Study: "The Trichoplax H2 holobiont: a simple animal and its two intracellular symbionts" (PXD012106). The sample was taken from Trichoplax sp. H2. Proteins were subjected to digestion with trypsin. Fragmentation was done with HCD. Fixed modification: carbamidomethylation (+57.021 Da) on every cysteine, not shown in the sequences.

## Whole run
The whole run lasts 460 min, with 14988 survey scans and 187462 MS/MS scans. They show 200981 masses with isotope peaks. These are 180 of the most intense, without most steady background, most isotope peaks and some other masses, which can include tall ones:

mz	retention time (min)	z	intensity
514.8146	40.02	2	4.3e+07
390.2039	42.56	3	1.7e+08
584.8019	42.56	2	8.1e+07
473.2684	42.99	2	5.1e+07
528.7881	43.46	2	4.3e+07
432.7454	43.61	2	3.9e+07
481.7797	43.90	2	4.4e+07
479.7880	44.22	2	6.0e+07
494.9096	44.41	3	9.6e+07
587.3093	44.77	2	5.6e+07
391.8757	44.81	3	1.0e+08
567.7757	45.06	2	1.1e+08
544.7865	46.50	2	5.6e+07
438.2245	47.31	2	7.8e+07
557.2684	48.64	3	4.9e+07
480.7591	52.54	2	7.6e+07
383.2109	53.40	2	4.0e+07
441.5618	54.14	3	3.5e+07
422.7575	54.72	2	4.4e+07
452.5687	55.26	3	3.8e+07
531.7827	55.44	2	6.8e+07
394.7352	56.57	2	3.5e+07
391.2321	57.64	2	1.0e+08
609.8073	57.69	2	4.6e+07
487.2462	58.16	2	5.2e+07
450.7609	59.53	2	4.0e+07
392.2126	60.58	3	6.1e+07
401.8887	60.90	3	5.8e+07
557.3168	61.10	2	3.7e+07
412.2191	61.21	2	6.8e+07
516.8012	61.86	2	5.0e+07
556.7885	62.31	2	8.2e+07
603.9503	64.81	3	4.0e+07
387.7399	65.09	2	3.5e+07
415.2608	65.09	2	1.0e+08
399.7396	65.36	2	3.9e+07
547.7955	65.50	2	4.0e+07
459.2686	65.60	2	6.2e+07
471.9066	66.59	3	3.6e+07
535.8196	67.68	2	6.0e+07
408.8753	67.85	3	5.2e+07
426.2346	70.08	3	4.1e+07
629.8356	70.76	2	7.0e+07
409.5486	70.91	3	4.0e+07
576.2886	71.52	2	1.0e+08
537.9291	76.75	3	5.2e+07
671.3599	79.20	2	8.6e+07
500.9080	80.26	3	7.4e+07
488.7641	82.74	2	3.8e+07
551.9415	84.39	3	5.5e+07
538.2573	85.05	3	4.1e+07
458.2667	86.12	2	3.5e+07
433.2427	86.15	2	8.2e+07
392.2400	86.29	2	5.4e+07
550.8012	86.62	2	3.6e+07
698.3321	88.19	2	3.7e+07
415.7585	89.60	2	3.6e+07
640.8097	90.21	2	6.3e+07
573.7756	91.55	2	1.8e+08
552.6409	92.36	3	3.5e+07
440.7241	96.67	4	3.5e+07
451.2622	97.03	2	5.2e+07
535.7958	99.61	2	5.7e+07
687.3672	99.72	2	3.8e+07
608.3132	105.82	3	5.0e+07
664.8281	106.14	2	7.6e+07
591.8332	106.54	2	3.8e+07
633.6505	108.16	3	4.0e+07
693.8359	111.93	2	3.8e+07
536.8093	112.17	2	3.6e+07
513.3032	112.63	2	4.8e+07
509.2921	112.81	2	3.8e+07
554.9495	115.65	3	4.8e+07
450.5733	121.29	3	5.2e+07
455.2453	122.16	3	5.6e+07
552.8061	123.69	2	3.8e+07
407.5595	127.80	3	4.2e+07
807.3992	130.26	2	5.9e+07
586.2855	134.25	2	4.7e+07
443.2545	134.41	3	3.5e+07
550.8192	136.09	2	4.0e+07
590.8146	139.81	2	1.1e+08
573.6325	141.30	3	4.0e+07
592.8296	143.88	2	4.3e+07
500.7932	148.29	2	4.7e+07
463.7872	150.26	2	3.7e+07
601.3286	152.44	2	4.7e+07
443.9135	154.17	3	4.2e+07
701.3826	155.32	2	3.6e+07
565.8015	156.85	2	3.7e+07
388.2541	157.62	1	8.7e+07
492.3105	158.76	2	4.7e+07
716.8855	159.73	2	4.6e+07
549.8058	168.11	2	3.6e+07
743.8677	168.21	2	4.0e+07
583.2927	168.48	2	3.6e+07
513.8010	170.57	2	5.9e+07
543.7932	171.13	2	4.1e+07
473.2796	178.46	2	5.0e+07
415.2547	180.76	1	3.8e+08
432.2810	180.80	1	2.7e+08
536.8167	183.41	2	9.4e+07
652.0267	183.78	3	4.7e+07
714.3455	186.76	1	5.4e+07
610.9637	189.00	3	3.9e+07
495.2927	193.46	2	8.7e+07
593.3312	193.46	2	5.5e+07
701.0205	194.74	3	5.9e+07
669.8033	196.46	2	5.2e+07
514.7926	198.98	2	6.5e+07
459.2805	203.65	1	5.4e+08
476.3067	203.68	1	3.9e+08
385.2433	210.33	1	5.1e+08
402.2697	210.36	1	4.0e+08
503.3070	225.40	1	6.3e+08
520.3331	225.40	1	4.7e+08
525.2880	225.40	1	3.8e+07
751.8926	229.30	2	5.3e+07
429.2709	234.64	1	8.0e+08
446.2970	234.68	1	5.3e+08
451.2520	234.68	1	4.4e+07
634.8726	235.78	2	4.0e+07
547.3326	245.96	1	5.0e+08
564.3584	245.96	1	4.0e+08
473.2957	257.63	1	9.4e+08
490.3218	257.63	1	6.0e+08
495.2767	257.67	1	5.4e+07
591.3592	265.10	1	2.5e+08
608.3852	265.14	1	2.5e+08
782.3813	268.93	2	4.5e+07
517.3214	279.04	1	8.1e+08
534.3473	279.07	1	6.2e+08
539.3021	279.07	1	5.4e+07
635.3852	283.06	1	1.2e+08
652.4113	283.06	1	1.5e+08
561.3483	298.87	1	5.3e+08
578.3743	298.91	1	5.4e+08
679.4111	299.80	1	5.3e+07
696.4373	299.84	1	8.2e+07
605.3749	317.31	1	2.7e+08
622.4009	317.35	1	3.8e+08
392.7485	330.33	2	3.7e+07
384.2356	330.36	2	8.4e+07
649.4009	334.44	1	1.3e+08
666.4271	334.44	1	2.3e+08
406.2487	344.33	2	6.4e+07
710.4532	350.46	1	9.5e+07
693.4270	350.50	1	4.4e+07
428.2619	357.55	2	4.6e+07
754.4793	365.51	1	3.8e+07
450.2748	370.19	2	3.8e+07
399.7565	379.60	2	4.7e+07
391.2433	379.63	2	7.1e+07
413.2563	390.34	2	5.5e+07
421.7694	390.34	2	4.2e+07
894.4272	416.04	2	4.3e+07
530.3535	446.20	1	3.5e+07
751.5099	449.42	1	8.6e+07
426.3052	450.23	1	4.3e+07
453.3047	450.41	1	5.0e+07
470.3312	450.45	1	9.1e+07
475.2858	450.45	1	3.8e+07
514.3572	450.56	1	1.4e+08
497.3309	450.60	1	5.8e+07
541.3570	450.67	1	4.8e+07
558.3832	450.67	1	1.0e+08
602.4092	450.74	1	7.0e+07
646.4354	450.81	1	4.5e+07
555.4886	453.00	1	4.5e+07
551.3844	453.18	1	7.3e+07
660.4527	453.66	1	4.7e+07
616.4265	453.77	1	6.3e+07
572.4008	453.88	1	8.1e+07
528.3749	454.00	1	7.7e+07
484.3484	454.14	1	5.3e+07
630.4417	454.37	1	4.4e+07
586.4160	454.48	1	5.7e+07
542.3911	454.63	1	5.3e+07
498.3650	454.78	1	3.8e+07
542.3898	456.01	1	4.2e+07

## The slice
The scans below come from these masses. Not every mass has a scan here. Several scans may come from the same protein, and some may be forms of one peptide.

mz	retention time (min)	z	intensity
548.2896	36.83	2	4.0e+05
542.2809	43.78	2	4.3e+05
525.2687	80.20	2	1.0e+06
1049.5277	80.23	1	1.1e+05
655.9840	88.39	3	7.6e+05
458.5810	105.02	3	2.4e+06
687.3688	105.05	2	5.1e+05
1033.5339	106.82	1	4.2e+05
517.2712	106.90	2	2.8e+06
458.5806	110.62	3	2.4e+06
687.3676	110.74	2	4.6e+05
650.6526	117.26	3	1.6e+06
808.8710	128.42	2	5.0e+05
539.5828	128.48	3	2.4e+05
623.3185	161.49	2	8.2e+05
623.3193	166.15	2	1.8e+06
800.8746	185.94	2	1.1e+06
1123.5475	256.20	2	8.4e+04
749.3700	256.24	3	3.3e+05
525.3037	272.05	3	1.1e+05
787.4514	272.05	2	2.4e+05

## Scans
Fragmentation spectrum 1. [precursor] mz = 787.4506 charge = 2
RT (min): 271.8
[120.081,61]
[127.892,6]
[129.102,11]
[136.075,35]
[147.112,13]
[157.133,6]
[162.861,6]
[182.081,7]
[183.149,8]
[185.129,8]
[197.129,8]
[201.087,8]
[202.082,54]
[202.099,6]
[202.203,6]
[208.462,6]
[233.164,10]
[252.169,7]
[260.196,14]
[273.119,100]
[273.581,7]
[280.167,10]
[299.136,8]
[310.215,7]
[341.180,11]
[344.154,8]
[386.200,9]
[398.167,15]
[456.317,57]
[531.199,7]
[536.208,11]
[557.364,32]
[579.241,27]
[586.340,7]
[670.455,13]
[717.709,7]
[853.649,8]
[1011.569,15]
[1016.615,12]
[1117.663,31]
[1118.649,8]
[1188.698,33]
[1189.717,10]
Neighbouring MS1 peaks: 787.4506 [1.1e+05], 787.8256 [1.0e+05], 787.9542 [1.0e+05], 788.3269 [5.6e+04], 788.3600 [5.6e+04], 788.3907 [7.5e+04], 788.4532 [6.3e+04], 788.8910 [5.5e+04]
Top hit: SNALATAQFLTPVLK
How sure: near certain
Peak labels: 120.081 -> Imm-F; 129.102 -> y_1-H2O; 147.112 -> y_1; 157.133 -> int(AL-CO); 185.129 -> int(AL); 197.129 -> int(PV); 202.082 -> b_2; 260.196 -> y_2; 273.119 -> b_3; 310.215 -> int(PVL); 386.200 -> b_4; 456.317 -> y_4; 557.364 -> y_5; 586.340 -> y_11-NH3++; 670.455 -> y_6; 1016.615 -> y_9; 1117.663 -> y_10; 1188.698 -> y_11

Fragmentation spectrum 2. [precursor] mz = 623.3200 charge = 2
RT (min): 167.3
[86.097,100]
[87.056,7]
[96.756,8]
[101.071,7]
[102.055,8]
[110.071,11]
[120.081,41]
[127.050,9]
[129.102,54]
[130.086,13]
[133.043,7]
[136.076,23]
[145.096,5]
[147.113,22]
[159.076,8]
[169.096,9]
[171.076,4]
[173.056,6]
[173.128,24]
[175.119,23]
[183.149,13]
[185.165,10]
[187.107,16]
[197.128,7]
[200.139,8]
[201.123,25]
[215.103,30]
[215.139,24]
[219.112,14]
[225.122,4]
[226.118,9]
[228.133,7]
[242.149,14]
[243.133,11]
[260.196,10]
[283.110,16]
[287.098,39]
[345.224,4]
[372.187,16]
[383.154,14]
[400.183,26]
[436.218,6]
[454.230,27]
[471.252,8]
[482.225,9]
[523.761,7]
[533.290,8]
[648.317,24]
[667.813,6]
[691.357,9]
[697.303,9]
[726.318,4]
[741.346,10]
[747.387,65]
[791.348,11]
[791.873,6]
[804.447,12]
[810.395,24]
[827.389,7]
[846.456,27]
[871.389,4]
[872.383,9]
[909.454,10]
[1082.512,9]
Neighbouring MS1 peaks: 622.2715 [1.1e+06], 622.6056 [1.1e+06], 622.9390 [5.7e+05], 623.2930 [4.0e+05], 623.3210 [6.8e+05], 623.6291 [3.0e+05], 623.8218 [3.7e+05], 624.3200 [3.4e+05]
Top hit: EILVDTDDGIR
How sure: very likely
Peak labels: 86.097 -> Imm-L/I; 102.055 -> a_1; 175.119 -> y_1; 215.139 -> a_2; 225.122 -> b_2-H2O; 243.133 -> b_2; 345.224 -> y_3; 791.348 -> y_7

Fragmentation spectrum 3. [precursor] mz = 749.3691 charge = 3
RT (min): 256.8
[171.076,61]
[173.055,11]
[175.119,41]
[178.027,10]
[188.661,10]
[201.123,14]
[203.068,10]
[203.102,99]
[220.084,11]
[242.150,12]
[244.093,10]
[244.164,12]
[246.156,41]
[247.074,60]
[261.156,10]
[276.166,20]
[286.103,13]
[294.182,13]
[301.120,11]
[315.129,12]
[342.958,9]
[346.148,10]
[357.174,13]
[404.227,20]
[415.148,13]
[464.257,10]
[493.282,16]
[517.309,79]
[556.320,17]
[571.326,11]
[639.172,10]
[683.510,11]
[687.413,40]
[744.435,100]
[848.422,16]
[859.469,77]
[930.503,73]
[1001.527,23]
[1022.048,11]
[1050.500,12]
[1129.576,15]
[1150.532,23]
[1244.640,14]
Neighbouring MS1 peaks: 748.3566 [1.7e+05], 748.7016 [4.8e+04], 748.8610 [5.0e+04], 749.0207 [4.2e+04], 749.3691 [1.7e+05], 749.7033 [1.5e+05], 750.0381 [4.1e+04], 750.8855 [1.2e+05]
Top hit: DSTELNASAIDGAAADGGILQTR
How sure: near certain
Peak labels: 173.055 -> int(DG); 175.119 -> y_1; 203.068 -> b_2; 242.150 -> int(LQ); 244.093 -> int(DGA); 276.166 -> y_2; 286.103 -> b_3-H2O; 315.129 -> int(DGAA); 357.174 -> int(ELN); 404.227 -> y_3; 415.148 -> b_4-H2O; 517.309 -> y_4; 687.413 -> y_6; 744.435 -> y_7; 859.469 -> y_8; 930.503 -> y_9; 1001.527 -> y_10; 1129.576 -> y_12; 1244.640 -> y_13

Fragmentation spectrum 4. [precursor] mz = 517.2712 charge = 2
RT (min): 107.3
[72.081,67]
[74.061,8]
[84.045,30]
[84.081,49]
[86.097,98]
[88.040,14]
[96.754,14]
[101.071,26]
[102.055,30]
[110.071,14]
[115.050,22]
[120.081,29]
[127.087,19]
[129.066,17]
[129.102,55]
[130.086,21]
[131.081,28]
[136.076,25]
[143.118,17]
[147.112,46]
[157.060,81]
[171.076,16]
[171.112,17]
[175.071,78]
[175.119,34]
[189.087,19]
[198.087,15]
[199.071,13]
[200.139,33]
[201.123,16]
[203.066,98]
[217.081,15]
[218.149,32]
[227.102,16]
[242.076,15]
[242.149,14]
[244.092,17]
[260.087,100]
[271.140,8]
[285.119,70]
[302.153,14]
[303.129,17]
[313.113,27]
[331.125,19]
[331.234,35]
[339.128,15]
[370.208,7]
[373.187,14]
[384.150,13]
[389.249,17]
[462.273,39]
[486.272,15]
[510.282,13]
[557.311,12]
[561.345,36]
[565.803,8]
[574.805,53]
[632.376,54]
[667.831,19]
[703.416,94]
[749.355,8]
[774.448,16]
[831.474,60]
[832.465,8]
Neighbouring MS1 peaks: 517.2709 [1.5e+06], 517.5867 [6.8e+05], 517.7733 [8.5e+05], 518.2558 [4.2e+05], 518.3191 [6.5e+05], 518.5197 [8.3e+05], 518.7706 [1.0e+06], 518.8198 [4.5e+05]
Top hit: SDGAAAVMLAK
How sure: near certain
Peak labels: 72.081 -> Imm-V; 84.081 -> Imm-K-NH3; 86.097 -> Imm-L/I; 88.040 -> Imm-D; 101.071 -> int(GA-CO); 129.066 -> int(GA); 129.102 -> y_1-H2O; 130.086 -> y_1-NH3; 143.118 -> int(AV-CO); 147.112 -> y_1; 171.112 -> int(AV); 175.071 -> a_2; 200.139 -> y_2-H2O; 201.123 -> y_2-NH3; 203.066 -> b_2; 218.149 -> y_2; 242.076 -> b_3-H2O; 242.149 -> int(AAV); 244.092 -> int(DGA); 260.087 -> b_3; 271.140 -> int(GAAA); 302.153 -> int(AVM); 303.129 -> a_4; 313.113 -> b_4-H2O; 331.125 -> b_4; 331.234 -> y_3; 373.187 -> int(AAVM); 384.150 -> b_5-H2O; 462.273 -> y_4; 561.345 -> y_5; 632.376 -> y_6; 703.416 -> y_7; 774.448 -> y_8; 831.474 -> y_9

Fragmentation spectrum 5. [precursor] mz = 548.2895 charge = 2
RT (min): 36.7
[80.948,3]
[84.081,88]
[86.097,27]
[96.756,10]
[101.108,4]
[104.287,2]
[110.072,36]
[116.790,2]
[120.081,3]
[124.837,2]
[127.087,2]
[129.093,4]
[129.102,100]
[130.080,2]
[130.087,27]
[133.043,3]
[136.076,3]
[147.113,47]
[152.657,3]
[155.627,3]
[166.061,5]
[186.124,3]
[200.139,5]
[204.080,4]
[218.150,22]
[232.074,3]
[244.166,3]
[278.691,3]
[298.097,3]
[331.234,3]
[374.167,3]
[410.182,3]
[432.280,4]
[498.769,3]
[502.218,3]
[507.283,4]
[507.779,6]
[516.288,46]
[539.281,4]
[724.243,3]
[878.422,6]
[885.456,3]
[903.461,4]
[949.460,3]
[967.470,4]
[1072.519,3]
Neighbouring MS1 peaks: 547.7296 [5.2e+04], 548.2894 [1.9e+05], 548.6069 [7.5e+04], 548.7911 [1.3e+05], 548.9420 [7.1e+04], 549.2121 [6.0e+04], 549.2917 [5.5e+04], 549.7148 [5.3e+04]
Top hit: KGTTM(ox)ETLAK
How sure: near certain
Peak labels: 84.081 -> Imm-K-NH3; 86.097 -> Imm-L/I; 101.108 -> a_1; 129.102 -> y_1-H2O; 130.087 -> y_1-NH3; 147.113 -> y_1; 186.124 -> b_2; 200.139 -> y_2-H2O; 218.150 -> y_2; 331.234 -> y_3; 374.167 -> b_7-H2O++; 432.280 -> y_4; 516.288 -> prec-CH4SO++; 539.281 -> prec-H2O++; 878.422 -> b_8; 949.460 -> b_9; 967.470 -> y_9

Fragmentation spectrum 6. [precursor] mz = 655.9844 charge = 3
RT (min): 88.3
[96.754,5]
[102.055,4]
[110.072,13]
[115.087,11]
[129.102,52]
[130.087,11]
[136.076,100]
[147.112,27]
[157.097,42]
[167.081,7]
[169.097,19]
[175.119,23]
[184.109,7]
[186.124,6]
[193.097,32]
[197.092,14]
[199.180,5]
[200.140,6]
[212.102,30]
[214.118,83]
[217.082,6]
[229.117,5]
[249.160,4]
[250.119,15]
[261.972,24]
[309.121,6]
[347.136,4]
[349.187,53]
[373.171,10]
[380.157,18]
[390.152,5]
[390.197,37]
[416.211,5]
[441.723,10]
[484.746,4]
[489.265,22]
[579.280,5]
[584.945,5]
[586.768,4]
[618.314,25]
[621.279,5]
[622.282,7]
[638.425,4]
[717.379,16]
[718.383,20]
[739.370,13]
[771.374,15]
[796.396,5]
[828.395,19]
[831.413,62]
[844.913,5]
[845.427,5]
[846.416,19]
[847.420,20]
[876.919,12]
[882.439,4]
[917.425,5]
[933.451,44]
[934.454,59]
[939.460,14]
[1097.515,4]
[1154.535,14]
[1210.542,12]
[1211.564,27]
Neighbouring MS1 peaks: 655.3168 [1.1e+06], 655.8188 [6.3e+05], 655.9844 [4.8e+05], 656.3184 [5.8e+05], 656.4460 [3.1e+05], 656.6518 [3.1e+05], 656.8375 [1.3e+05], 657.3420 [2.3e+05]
Top hit: VNPNGGAIAM(ox)GHPLGCTGAR
How sure: very likely
Peak labels: 110.072 -> Imm-H; 175.119 -> y_1; 186.124 -> a_2; 197.092 -> b_2-NH3; 214.118 -> b_2; 416.211 -> y_8++; 484.746 -> y_9++; 584.945 -> y_18+++; 586.768 -> y_11++; 621.279 -> y_6; 622.282 -> y_12++; 739.370 -> y_16-CH4SO++; 771.374 -> y_16++; 796.396 -> y_17-CH4SO++; 828.395 -> y_17++; 831.413 -> y_8; 844.913 -> y_18-CH4SO++; 876.919 -> y_18++; 1154.535 -> y_11-H2O
Likely interfering peptide: VGGYSEVEVNEK/2 at m/z 655.32, with 147.112 -> y_1; 157.097 -> b_2; 390.197 -> y_3; 489.265 -> y_4; 717.379 -> y_6; 846.416 -> y_7; 933.451 -> y_8

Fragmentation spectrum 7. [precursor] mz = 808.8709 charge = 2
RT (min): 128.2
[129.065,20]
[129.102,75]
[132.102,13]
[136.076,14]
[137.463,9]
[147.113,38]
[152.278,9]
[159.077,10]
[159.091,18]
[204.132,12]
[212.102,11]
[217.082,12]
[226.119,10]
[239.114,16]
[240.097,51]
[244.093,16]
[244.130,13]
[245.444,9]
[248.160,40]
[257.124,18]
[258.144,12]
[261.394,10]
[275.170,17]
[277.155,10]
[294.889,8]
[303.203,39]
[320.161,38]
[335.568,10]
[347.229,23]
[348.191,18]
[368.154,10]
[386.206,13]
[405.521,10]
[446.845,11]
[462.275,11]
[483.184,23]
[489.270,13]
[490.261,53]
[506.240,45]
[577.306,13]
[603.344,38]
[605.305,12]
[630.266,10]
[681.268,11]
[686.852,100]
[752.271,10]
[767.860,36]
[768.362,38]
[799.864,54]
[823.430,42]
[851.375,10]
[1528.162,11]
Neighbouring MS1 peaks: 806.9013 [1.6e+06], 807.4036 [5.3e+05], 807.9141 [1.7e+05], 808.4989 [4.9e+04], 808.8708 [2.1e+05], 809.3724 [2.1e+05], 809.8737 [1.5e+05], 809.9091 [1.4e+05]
Top hit: QQQDFM(ox)GYLSQQK
How sure: near certain
Peak labels: 129.102 -> y_1-H2O; 136.076 -> Imm-Y; 147.113 -> y_1; 239.114 -> b_2-H2O; 240.097 -> b_2-NH3; 257.124 -> b_2; 258.144 -> y_2-NH3; 275.170 -> y_2; 368.154 -> b_3-NH3; 386.206 -> y_3-NH3; 483.184 -> b_4-NH3; 490.261 -> y_4; 603.344 -> y_5; 799.864 -> prec-H2O++; 823.430 -> y_7

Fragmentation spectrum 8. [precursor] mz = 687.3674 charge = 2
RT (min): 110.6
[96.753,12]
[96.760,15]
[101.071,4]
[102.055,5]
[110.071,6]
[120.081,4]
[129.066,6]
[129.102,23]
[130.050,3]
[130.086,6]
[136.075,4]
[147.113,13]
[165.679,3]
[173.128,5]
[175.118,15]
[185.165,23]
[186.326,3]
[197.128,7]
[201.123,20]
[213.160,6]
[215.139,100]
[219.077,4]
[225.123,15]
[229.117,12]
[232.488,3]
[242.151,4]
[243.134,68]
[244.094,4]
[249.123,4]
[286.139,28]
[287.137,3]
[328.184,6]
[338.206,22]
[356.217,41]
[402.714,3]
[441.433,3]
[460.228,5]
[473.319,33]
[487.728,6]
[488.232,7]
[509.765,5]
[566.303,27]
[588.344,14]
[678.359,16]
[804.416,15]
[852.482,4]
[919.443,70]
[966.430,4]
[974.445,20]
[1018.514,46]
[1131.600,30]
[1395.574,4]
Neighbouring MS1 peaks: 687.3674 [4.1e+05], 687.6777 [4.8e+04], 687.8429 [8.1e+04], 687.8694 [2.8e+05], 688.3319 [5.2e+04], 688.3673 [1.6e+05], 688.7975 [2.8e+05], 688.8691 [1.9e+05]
Against scan 2, this peptide measures about 128.09 Da heavier. The peaks in common include scan 2's b_2. Moved by the same mass: that scan's y_3 to 473.319 (y_4 here), y_7 to 919.443 (y_8 here).
Top hit: EILVDTDDGIRK
How sure: near certain
Peak labels: 102.055 -> a_1; 129.102 -> y_1-H2O; 130.086 -> y_1-NH3; 147.113 -> y_1; 185.165 -> int(LV-CO); 213.160 -> int(LV); 215.139 -> a_2; 225.123 -> b_2-H2O; 243.134 -> b_2; 286.139 -> int(DGI); 328.184 -> int(LVD); 338.206 -> b_3-H2O; 356.217 -> b_3; 402.714 -> y_7++; 460.228 -> y_8++; 473.319 -> y_4; 509.765 -> y_9++; 566.303 -> y_10++; 588.344 -> y_5; 678.359 -> prec-H2O++; 804.416 -> y_7; 919.443 -> y_8; 1018.514 -> y_9; 1131.600 -> y_10

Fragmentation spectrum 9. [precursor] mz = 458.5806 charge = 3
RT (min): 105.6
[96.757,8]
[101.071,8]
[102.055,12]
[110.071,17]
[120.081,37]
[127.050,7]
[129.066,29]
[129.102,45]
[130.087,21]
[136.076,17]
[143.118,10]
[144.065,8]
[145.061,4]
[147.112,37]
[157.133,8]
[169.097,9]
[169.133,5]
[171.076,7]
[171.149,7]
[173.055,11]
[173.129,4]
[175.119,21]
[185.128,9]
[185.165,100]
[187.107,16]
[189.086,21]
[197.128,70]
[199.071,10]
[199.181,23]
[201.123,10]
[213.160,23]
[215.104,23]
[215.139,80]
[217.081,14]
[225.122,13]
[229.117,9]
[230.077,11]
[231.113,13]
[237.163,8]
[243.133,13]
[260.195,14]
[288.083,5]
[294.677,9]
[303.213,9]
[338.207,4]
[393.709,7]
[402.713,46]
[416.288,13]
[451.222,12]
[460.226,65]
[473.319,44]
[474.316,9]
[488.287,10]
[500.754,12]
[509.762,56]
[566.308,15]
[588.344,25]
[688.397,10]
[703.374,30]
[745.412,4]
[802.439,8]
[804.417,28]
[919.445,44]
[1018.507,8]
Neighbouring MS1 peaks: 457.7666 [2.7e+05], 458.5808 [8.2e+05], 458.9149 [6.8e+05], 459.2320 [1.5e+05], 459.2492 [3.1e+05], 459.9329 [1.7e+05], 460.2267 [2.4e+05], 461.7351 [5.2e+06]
Same neutral mass as scan 8, at another charge, but 5 min earlier. Recurring here: that scan's y_5, y_7, y_7++, y_8, y_8++, y_9, y_9++ and y_10++.
Top hit: EILVDTDDGIRK
How sure: near certain
Peak labels: 102.055 -> a_1; 129.102 -> y_1-H2O; 130.087 -> y_1-NH3; 145.061 -> int(DG-CO); 147.112 -> y_1; 173.055 -> int(DG); 185.165 -> int(LV-CO); 187.107 -> int(VD-CO); 189.086 -> int(DT-CO); 199.071 -> int(DT-H2O); 213.160 -> int(LV); 215.104 -> int(VD); 215.139 -> a_2; 217.081 -> int(DT); 225.122 -> b_2-H2O; 237.163 -> y_4++; 243.133 -> b_2; 288.083 -> int(DDG); 294.677 -> y_5++; 303.213 -> y_2; 338.207 -> b_3-H2O; 393.709 -> y_7-H2O++; 402.713 -> y_7++; 451.222 -> y_8-H2O++; 460.226 -> y_8++; 473.319 -> y_4; 500.754 -> y_9-H2O++; 509.762 -> y_9++; 566.308 -> y_10++; 588.344 -> y_5; 703.374 -> y_6; 804.417 -> y_7; 919.445 -> y_8; 1018.507 -> y_9

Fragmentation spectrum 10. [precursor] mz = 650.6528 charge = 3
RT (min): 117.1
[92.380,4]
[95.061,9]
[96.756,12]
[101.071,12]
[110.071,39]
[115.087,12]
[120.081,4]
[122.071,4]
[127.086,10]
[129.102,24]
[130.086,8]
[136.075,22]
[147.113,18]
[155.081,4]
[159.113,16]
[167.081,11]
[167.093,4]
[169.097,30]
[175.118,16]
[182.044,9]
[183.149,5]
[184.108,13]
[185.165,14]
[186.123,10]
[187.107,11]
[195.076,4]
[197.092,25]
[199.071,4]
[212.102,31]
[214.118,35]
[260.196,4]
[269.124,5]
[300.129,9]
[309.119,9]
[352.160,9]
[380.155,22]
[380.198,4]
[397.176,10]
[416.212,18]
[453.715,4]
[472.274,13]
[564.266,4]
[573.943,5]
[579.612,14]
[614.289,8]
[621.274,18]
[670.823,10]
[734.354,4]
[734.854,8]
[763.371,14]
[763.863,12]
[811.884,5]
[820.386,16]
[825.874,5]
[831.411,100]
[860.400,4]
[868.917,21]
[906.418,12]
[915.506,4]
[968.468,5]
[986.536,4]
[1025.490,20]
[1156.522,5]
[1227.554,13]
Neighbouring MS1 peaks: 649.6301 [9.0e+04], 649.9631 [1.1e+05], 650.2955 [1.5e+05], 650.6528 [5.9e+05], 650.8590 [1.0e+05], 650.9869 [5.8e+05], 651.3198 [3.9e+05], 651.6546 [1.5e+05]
Compared with scan 6, the neutral mass is about 15.99 Da lighter. The peaks in common include that scan's b_2, y_1, y_6, y_8 and y_8++. Moved by the same mass, divided by the ion's charge: that scan's y_12++ to 614.289, y_16++ to 763.371, y_17++ to 820.386, y_18++ to 868.917, y_18+++ to 579.612.
Top hit: VNPNGGAIAMGHPLGCTGAR
How sure: near certain
Peak labels: 110.071 -> Imm-H; 175.118 -> y_1; 184.108 -> int(NP-CO); 186.123 -> a_2; 197.092 -> b_2-NH3; 212.102 -> int(NP); 214.118 -> b_2; 269.124 -> int(PNG); 300.129 -> int(NGGA); 416.212 -> y_8++; 564.266 -> y_5; 579.612 -> y_18+++; 614.289 -> y_12++; 621.274 -> y_6; 670.823 -> y_13++; 734.354 -> y_7; 734.854 -> y_15++; 763.371 -> y_16++; 811.884 -> y_17-NH3++; 820.386 -> y_17++; 831.411 -> y_8; 860.400 -> y_18-NH3++; 868.917 -> y_18++; 968.468 -> y_9; 1025.490 -> y_10; 1156.522 -> y_11; 1227.554 -> y_12

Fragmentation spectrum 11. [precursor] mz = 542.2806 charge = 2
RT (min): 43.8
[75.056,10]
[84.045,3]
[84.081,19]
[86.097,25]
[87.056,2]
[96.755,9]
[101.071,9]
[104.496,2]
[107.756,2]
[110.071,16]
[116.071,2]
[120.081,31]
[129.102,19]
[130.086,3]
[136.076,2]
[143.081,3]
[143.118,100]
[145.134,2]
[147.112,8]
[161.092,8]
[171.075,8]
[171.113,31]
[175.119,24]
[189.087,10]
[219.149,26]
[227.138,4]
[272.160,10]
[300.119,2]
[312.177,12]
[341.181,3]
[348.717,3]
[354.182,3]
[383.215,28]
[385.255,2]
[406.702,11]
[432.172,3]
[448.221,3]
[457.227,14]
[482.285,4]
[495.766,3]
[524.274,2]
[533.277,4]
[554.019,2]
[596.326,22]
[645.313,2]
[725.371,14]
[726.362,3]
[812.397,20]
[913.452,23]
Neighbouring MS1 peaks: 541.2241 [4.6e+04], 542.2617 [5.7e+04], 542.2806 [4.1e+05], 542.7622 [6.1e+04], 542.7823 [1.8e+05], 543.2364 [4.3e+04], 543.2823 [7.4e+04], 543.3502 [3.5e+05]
Top hit: GITSENVAHR
How sure: near certain
Peak labels: 84.045 -> Imm-E-H2O; 86.097 -> Imm-L/I; 87.056 -> Imm-N; 110.071 -> Imm-H; 143.118 -> a_2; 161.092 -> int(TS-CO); 171.075 -> int(TS-H2O); 171.113 -> b_2; 175.119 -> y_1; 189.087 -> int(TS); 272.160 -> b_3; 312.177 -> y_2; 341.181 -> b_4-H2O; 354.182 -> y_6-H2O++; 383.215 -> y_3; 406.702 -> y_7++; 432.172 -> int(TSEN); 448.221 -> y_8-H2O++; 457.227 -> y_8++; 482.285 -> y_4; 533.277 -> prec-H2O++; 596.326 -> y_5; 725.371 -> y_6; 812.397 -> y_7; 913.452 -> y_8

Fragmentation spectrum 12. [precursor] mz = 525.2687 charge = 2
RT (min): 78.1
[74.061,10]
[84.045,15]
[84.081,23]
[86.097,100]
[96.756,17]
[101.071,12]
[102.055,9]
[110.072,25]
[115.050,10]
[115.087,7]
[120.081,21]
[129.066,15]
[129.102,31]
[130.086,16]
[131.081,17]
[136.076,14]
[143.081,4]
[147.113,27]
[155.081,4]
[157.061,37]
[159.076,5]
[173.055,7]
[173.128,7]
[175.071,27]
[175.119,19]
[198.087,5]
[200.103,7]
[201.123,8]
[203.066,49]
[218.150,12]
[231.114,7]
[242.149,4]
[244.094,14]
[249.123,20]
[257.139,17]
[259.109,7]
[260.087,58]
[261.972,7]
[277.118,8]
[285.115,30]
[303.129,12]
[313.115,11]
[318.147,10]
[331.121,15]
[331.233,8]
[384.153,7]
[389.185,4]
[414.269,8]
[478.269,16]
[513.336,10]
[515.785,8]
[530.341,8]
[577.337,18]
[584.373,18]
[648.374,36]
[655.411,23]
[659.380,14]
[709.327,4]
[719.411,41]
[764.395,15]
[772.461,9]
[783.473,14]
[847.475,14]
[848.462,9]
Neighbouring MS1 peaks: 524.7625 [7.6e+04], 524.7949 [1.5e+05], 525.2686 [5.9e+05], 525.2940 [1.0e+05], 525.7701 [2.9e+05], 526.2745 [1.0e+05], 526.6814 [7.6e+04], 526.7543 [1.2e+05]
Compared with scan 4, the neutral mass is about 15.99 Da heavier. The peaks in common include that scan's b_2, b_3, b_4, y_1, y_2 and y_3. Moved by the same mass: scan 4's y_4 to 478.269, y_5 to 577.337, y_6 to 648.374, y_7 to 719.411, y_9 to 847.475.
Top hit: SDGAAAVM(ox)LAK
How sure: near certain
Peak labels: 84.081 -> Imm-K-NH3; 86.097 -> Imm-L/I; 101.071 -> int(GA-CO); 115.087 -> int(AA-CO); 129.066 -> int(GA); 129.102 -> y_1-H2O; 130.086 -> y_1-NH3; 143.081 -> int(AA); 147.113 -> y_1; 173.055 -> int(DG); 175.071 -> a_2; 200.103 -> int(GAA); 201.123 -> y_2-NH3; 203.066 -> b_2; 218.150 -> y_2; 242.149 -> int(AAV); 244.094 -> int(DGA); 260.087 -> b_3; 303.129 -> a_4; 313.115 -> b_4-H2O; 318.147 -> int(AVM(ox)); 331.121 -> b_4; 331.233 -> y_3; 384.153 -> b_5-H2O; 389.185 -> int(AAVM(ox)); 414.269 -> y_4-CH4SO; 478.269 -> y_4; 513.336 -> y_5-CH4SO; 577.337 -> y_5; 584.373 -> y_6-CH4SO; 648.374 -> y_6; 655.411 -> y_7-CH4SO; 719.411 -> y_7; 783.473 -> y_9-CH4SO; 847.475 -> y_9

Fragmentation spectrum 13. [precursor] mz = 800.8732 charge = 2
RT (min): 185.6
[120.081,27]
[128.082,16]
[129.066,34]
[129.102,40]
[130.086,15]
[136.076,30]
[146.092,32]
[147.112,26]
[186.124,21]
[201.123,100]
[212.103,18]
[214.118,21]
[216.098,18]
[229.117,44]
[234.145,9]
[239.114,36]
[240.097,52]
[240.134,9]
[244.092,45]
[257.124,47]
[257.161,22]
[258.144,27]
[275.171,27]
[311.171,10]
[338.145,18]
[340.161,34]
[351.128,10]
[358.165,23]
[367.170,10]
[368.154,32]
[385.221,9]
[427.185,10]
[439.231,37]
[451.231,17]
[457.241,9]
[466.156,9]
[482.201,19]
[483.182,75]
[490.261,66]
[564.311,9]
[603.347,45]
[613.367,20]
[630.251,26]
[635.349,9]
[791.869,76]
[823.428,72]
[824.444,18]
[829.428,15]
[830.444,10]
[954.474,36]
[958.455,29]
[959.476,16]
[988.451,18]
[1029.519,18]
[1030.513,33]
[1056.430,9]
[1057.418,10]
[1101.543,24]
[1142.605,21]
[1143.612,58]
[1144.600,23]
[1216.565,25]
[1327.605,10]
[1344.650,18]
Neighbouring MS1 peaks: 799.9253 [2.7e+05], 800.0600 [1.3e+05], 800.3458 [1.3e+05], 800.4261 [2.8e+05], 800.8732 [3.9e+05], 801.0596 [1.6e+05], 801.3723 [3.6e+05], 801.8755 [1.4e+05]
Against scan 7, this peptide measures about 16.00 Da lighter. Shared peaks include scan 7's b_2, y_1, y_2, y_4, y_5 and y_7.
Top hit: QQQDFMGYLSQQK
How sure: near certain
Peak labels: 120.081 -> Imm-F; 129.102 -> y_1-H2O; 130.086 -> y_1-NH3; 136.076 -> Imm-Y; 147.112 -> y_1; 201.123 -> int(LS); 216.098 -> int(SQ); 239.114 -> b_2-H2O; 240.097 -> b_2-NH3; 244.092 -> int(QD); 257.124 -> b_2; 257.161 -> y_2-H2O; 258.144 -> y_2-NH3; 275.171 -> y_2; 367.170 -> b_3-H2O; 368.154 -> b_3-NH3; 385.221 -> y_3-H2O; 457.241 -> int(LSQQ); 482.201 -> b_4-H2O; 483.182 -> b_4-NH3; 490.261 -> y_4; 603.347 -> y_5; 630.251 -> b_5-NH3; 791.869 -> prec-H2O++; 823.428 -> y_7; 954.474 -> y_8; 1101.543 -> y_9; 1216.565 -> y_10; 1327.605 -> y_11-NH3

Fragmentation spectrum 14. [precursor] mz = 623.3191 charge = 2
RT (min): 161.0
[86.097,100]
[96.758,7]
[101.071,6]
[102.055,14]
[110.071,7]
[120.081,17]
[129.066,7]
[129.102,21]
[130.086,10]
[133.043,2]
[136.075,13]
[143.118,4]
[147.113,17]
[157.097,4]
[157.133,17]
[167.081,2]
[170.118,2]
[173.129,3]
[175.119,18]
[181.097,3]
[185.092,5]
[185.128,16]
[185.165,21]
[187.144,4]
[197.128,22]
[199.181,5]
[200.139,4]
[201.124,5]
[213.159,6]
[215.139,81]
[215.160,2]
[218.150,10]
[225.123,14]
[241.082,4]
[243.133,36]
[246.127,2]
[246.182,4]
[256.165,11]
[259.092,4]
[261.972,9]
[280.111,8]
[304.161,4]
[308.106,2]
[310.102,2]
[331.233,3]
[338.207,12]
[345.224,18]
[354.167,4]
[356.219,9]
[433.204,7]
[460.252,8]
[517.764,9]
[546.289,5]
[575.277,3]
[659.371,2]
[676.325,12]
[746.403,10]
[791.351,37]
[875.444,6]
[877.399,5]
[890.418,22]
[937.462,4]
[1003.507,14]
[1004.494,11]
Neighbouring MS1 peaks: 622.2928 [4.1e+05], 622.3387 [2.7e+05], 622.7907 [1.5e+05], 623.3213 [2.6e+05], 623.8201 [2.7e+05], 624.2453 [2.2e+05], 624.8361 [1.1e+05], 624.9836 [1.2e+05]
The same precursor as scan 2, but 6 min earlier. The peaks in common include that scan's b_2, y_1, y_3 and y_7.
Top hit: EILVDTDDGIR
How sure: near certain
Peak labels: 86.097 -> Imm-L/I; 102.055 -> a_1; 175.119 -> y_1; 185.165 -> int(LV-CO); 213.159 -> int(LV); 215.139 -> a_2; 225.123 -> b_2-H2O; 243.133 -> b_2; 338.207 -> b_3-H2O; 345.224 -> y_3; 356.219 -> b_3; 460.252 -> y_4; 575.277 -> y_5; 676.325 -> y_6; 791.351 -> y_7; 890.418 -> y_8; 1003.507 -> y_9

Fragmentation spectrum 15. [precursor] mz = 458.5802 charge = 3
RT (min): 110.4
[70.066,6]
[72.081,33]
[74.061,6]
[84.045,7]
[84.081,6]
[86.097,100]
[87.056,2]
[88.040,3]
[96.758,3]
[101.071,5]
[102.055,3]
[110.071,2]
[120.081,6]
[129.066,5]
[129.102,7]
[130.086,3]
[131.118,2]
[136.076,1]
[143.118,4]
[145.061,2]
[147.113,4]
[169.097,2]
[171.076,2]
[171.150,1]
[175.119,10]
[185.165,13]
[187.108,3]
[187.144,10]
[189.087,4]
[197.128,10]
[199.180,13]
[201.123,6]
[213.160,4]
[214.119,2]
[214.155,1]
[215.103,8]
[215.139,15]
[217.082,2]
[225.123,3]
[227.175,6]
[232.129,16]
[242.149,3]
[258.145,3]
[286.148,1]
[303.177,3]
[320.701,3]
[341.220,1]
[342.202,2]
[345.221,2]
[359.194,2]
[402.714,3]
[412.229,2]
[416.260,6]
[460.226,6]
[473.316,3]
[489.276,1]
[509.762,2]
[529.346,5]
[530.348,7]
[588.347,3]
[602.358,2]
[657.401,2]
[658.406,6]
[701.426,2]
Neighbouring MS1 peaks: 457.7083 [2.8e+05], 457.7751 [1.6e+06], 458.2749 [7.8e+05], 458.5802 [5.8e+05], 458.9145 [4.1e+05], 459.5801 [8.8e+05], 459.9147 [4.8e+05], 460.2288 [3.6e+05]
Same precursor as scan 9, but 5 min later. The peaks in common include scan 9's y_1, y_4, y_5, y_7++, y_8++ and y_9++.
Top hit: EILVDTDDGIRK
How sure: near certain
Peak labels: 72.081 -> Imm-V; 74.061 -> y_1++; 84.045 -> Imm-E-H2O; 84.081 -> Imm-K-NH3; 86.097 -> Imm-L/I; 88.040 -> Imm-D; 102.055 -> a_1; 129.102 -> y_1-H2O; 130.086 -> y_1-NH3; 147.113 -> y_1; 185.165 -> int(LV-CO); 187.108 -> int(VD-CO); 189.087 -> int(DT-CO); 199.180 -> int(IL-CO); 213.160 -> int(LV); 215.103 -> int(VD); 215.139 -> a_2; 217.082 -> int(DT); 225.123 -> b_2-H2O; 227.175 -> int(IL); 402.714 -> y_7++; 460.226 -> y_8++; 473.316 -> y_4; 509.762 -> y_9++; 588.347 -> y_5
Likely interfering peptide: SGLQIIQR/2 at m/z 457.77, with 145.061 -> b_2; 175.119 -> y_1; 258.145 -> b_3; 303.177 -> y_2; 416.260 -> y_3; 529.346 -> y_4; 657.401 -> y_5

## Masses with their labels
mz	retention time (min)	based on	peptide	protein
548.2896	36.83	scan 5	KGTTM(ox)ETLAK	Uncharacterized protein (B3RT97)
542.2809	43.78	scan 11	GITSENVAHR	Uncharacterized protein (B3RT97)
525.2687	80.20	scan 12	SDGAAAVM(ox)LAK	Uncharacterized protein (B3RT97)
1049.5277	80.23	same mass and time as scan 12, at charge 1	SDGAAAVM(ox)LAK	Uncharacterized protein (B3RT97)
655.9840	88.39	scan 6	VNPNGGAIAM(ox)GHPLGCTGAR	Uncharacterized protein (B3RT97)
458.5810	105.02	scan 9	EILVDTDDGIRK	Uncharacterized protein (B3RT97)
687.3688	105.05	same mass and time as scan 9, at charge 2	EILVDTDDGIRK	Uncharacterized protein (B3RT97)
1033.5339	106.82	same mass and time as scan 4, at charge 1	SDGAAAVMLAK	Uncharacterized protein (B3RT97)
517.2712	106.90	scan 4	SDGAAAVMLAK	Uncharacterized protein (B3RT97)
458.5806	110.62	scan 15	EILVDTDDGIRK	Uncharacterized protein (B3RT97)
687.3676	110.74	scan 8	EILVDTDDGIRK	Uncharacterized protein (B3RT97)
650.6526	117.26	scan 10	VNPNGGAIAMGHPLGCTGAR	Uncharacterized protein (B3RT97)
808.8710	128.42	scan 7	QQQDFM(ox)GYLSQQK	Uncharacterized protein (B3RT97)
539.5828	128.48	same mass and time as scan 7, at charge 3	QQQDFM(ox)GYLSQQK	Uncharacterized protein (B3RT97)
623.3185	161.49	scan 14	EILVDTDDGIR	Uncharacterized protein (B3RT97)
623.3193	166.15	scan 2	EILVDTDDGIR	Uncharacterized protein (B3RT97)
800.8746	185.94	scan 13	QQQDFMGYLSQQK	Uncharacterized protein (B3RT97)
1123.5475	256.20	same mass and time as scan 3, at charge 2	DSTELNASAIDGAAADGGILQTR	Ubiquitin-like-conjugating enzyme ATG3 (B3SAI6)
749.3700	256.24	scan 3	DSTELNASAIDGAAADGGILQTR	Ubiquitin-like-conjugating enzyme ATG3 (B3SAI6)
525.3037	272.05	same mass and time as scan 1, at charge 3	SNALATAQFLTPVLK	Ubiquitin-like-conjugating enzyme ATG3 (B3SAI6)
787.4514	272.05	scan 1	SNALATAQFLTPVLK	Ubiquitin-like-conjugating enzyme ATG3 (B3SAI6)

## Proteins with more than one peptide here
- Scans 1 and 3: 2 peptides of Ubiquitin-like-conjugating enzyme ATG3 (TRIADDRAFT_32195, B3SAI6, Trichoplax adhaerens). These scans cover residues 10-24 and 186-208 of its 324 residues.
- Scans 2, 4, 5, 6, 7, 8, 9, 10, 11, 12, 13, 14 and 15: 7 peptides of Uncharacterized protein (TRIADDRAFT_37427, B3RT97, Trichoplax adhaerens). These scans cover residues 186-195, 201-213, 243-263, 283-293 and 370-389 of its 433 residues.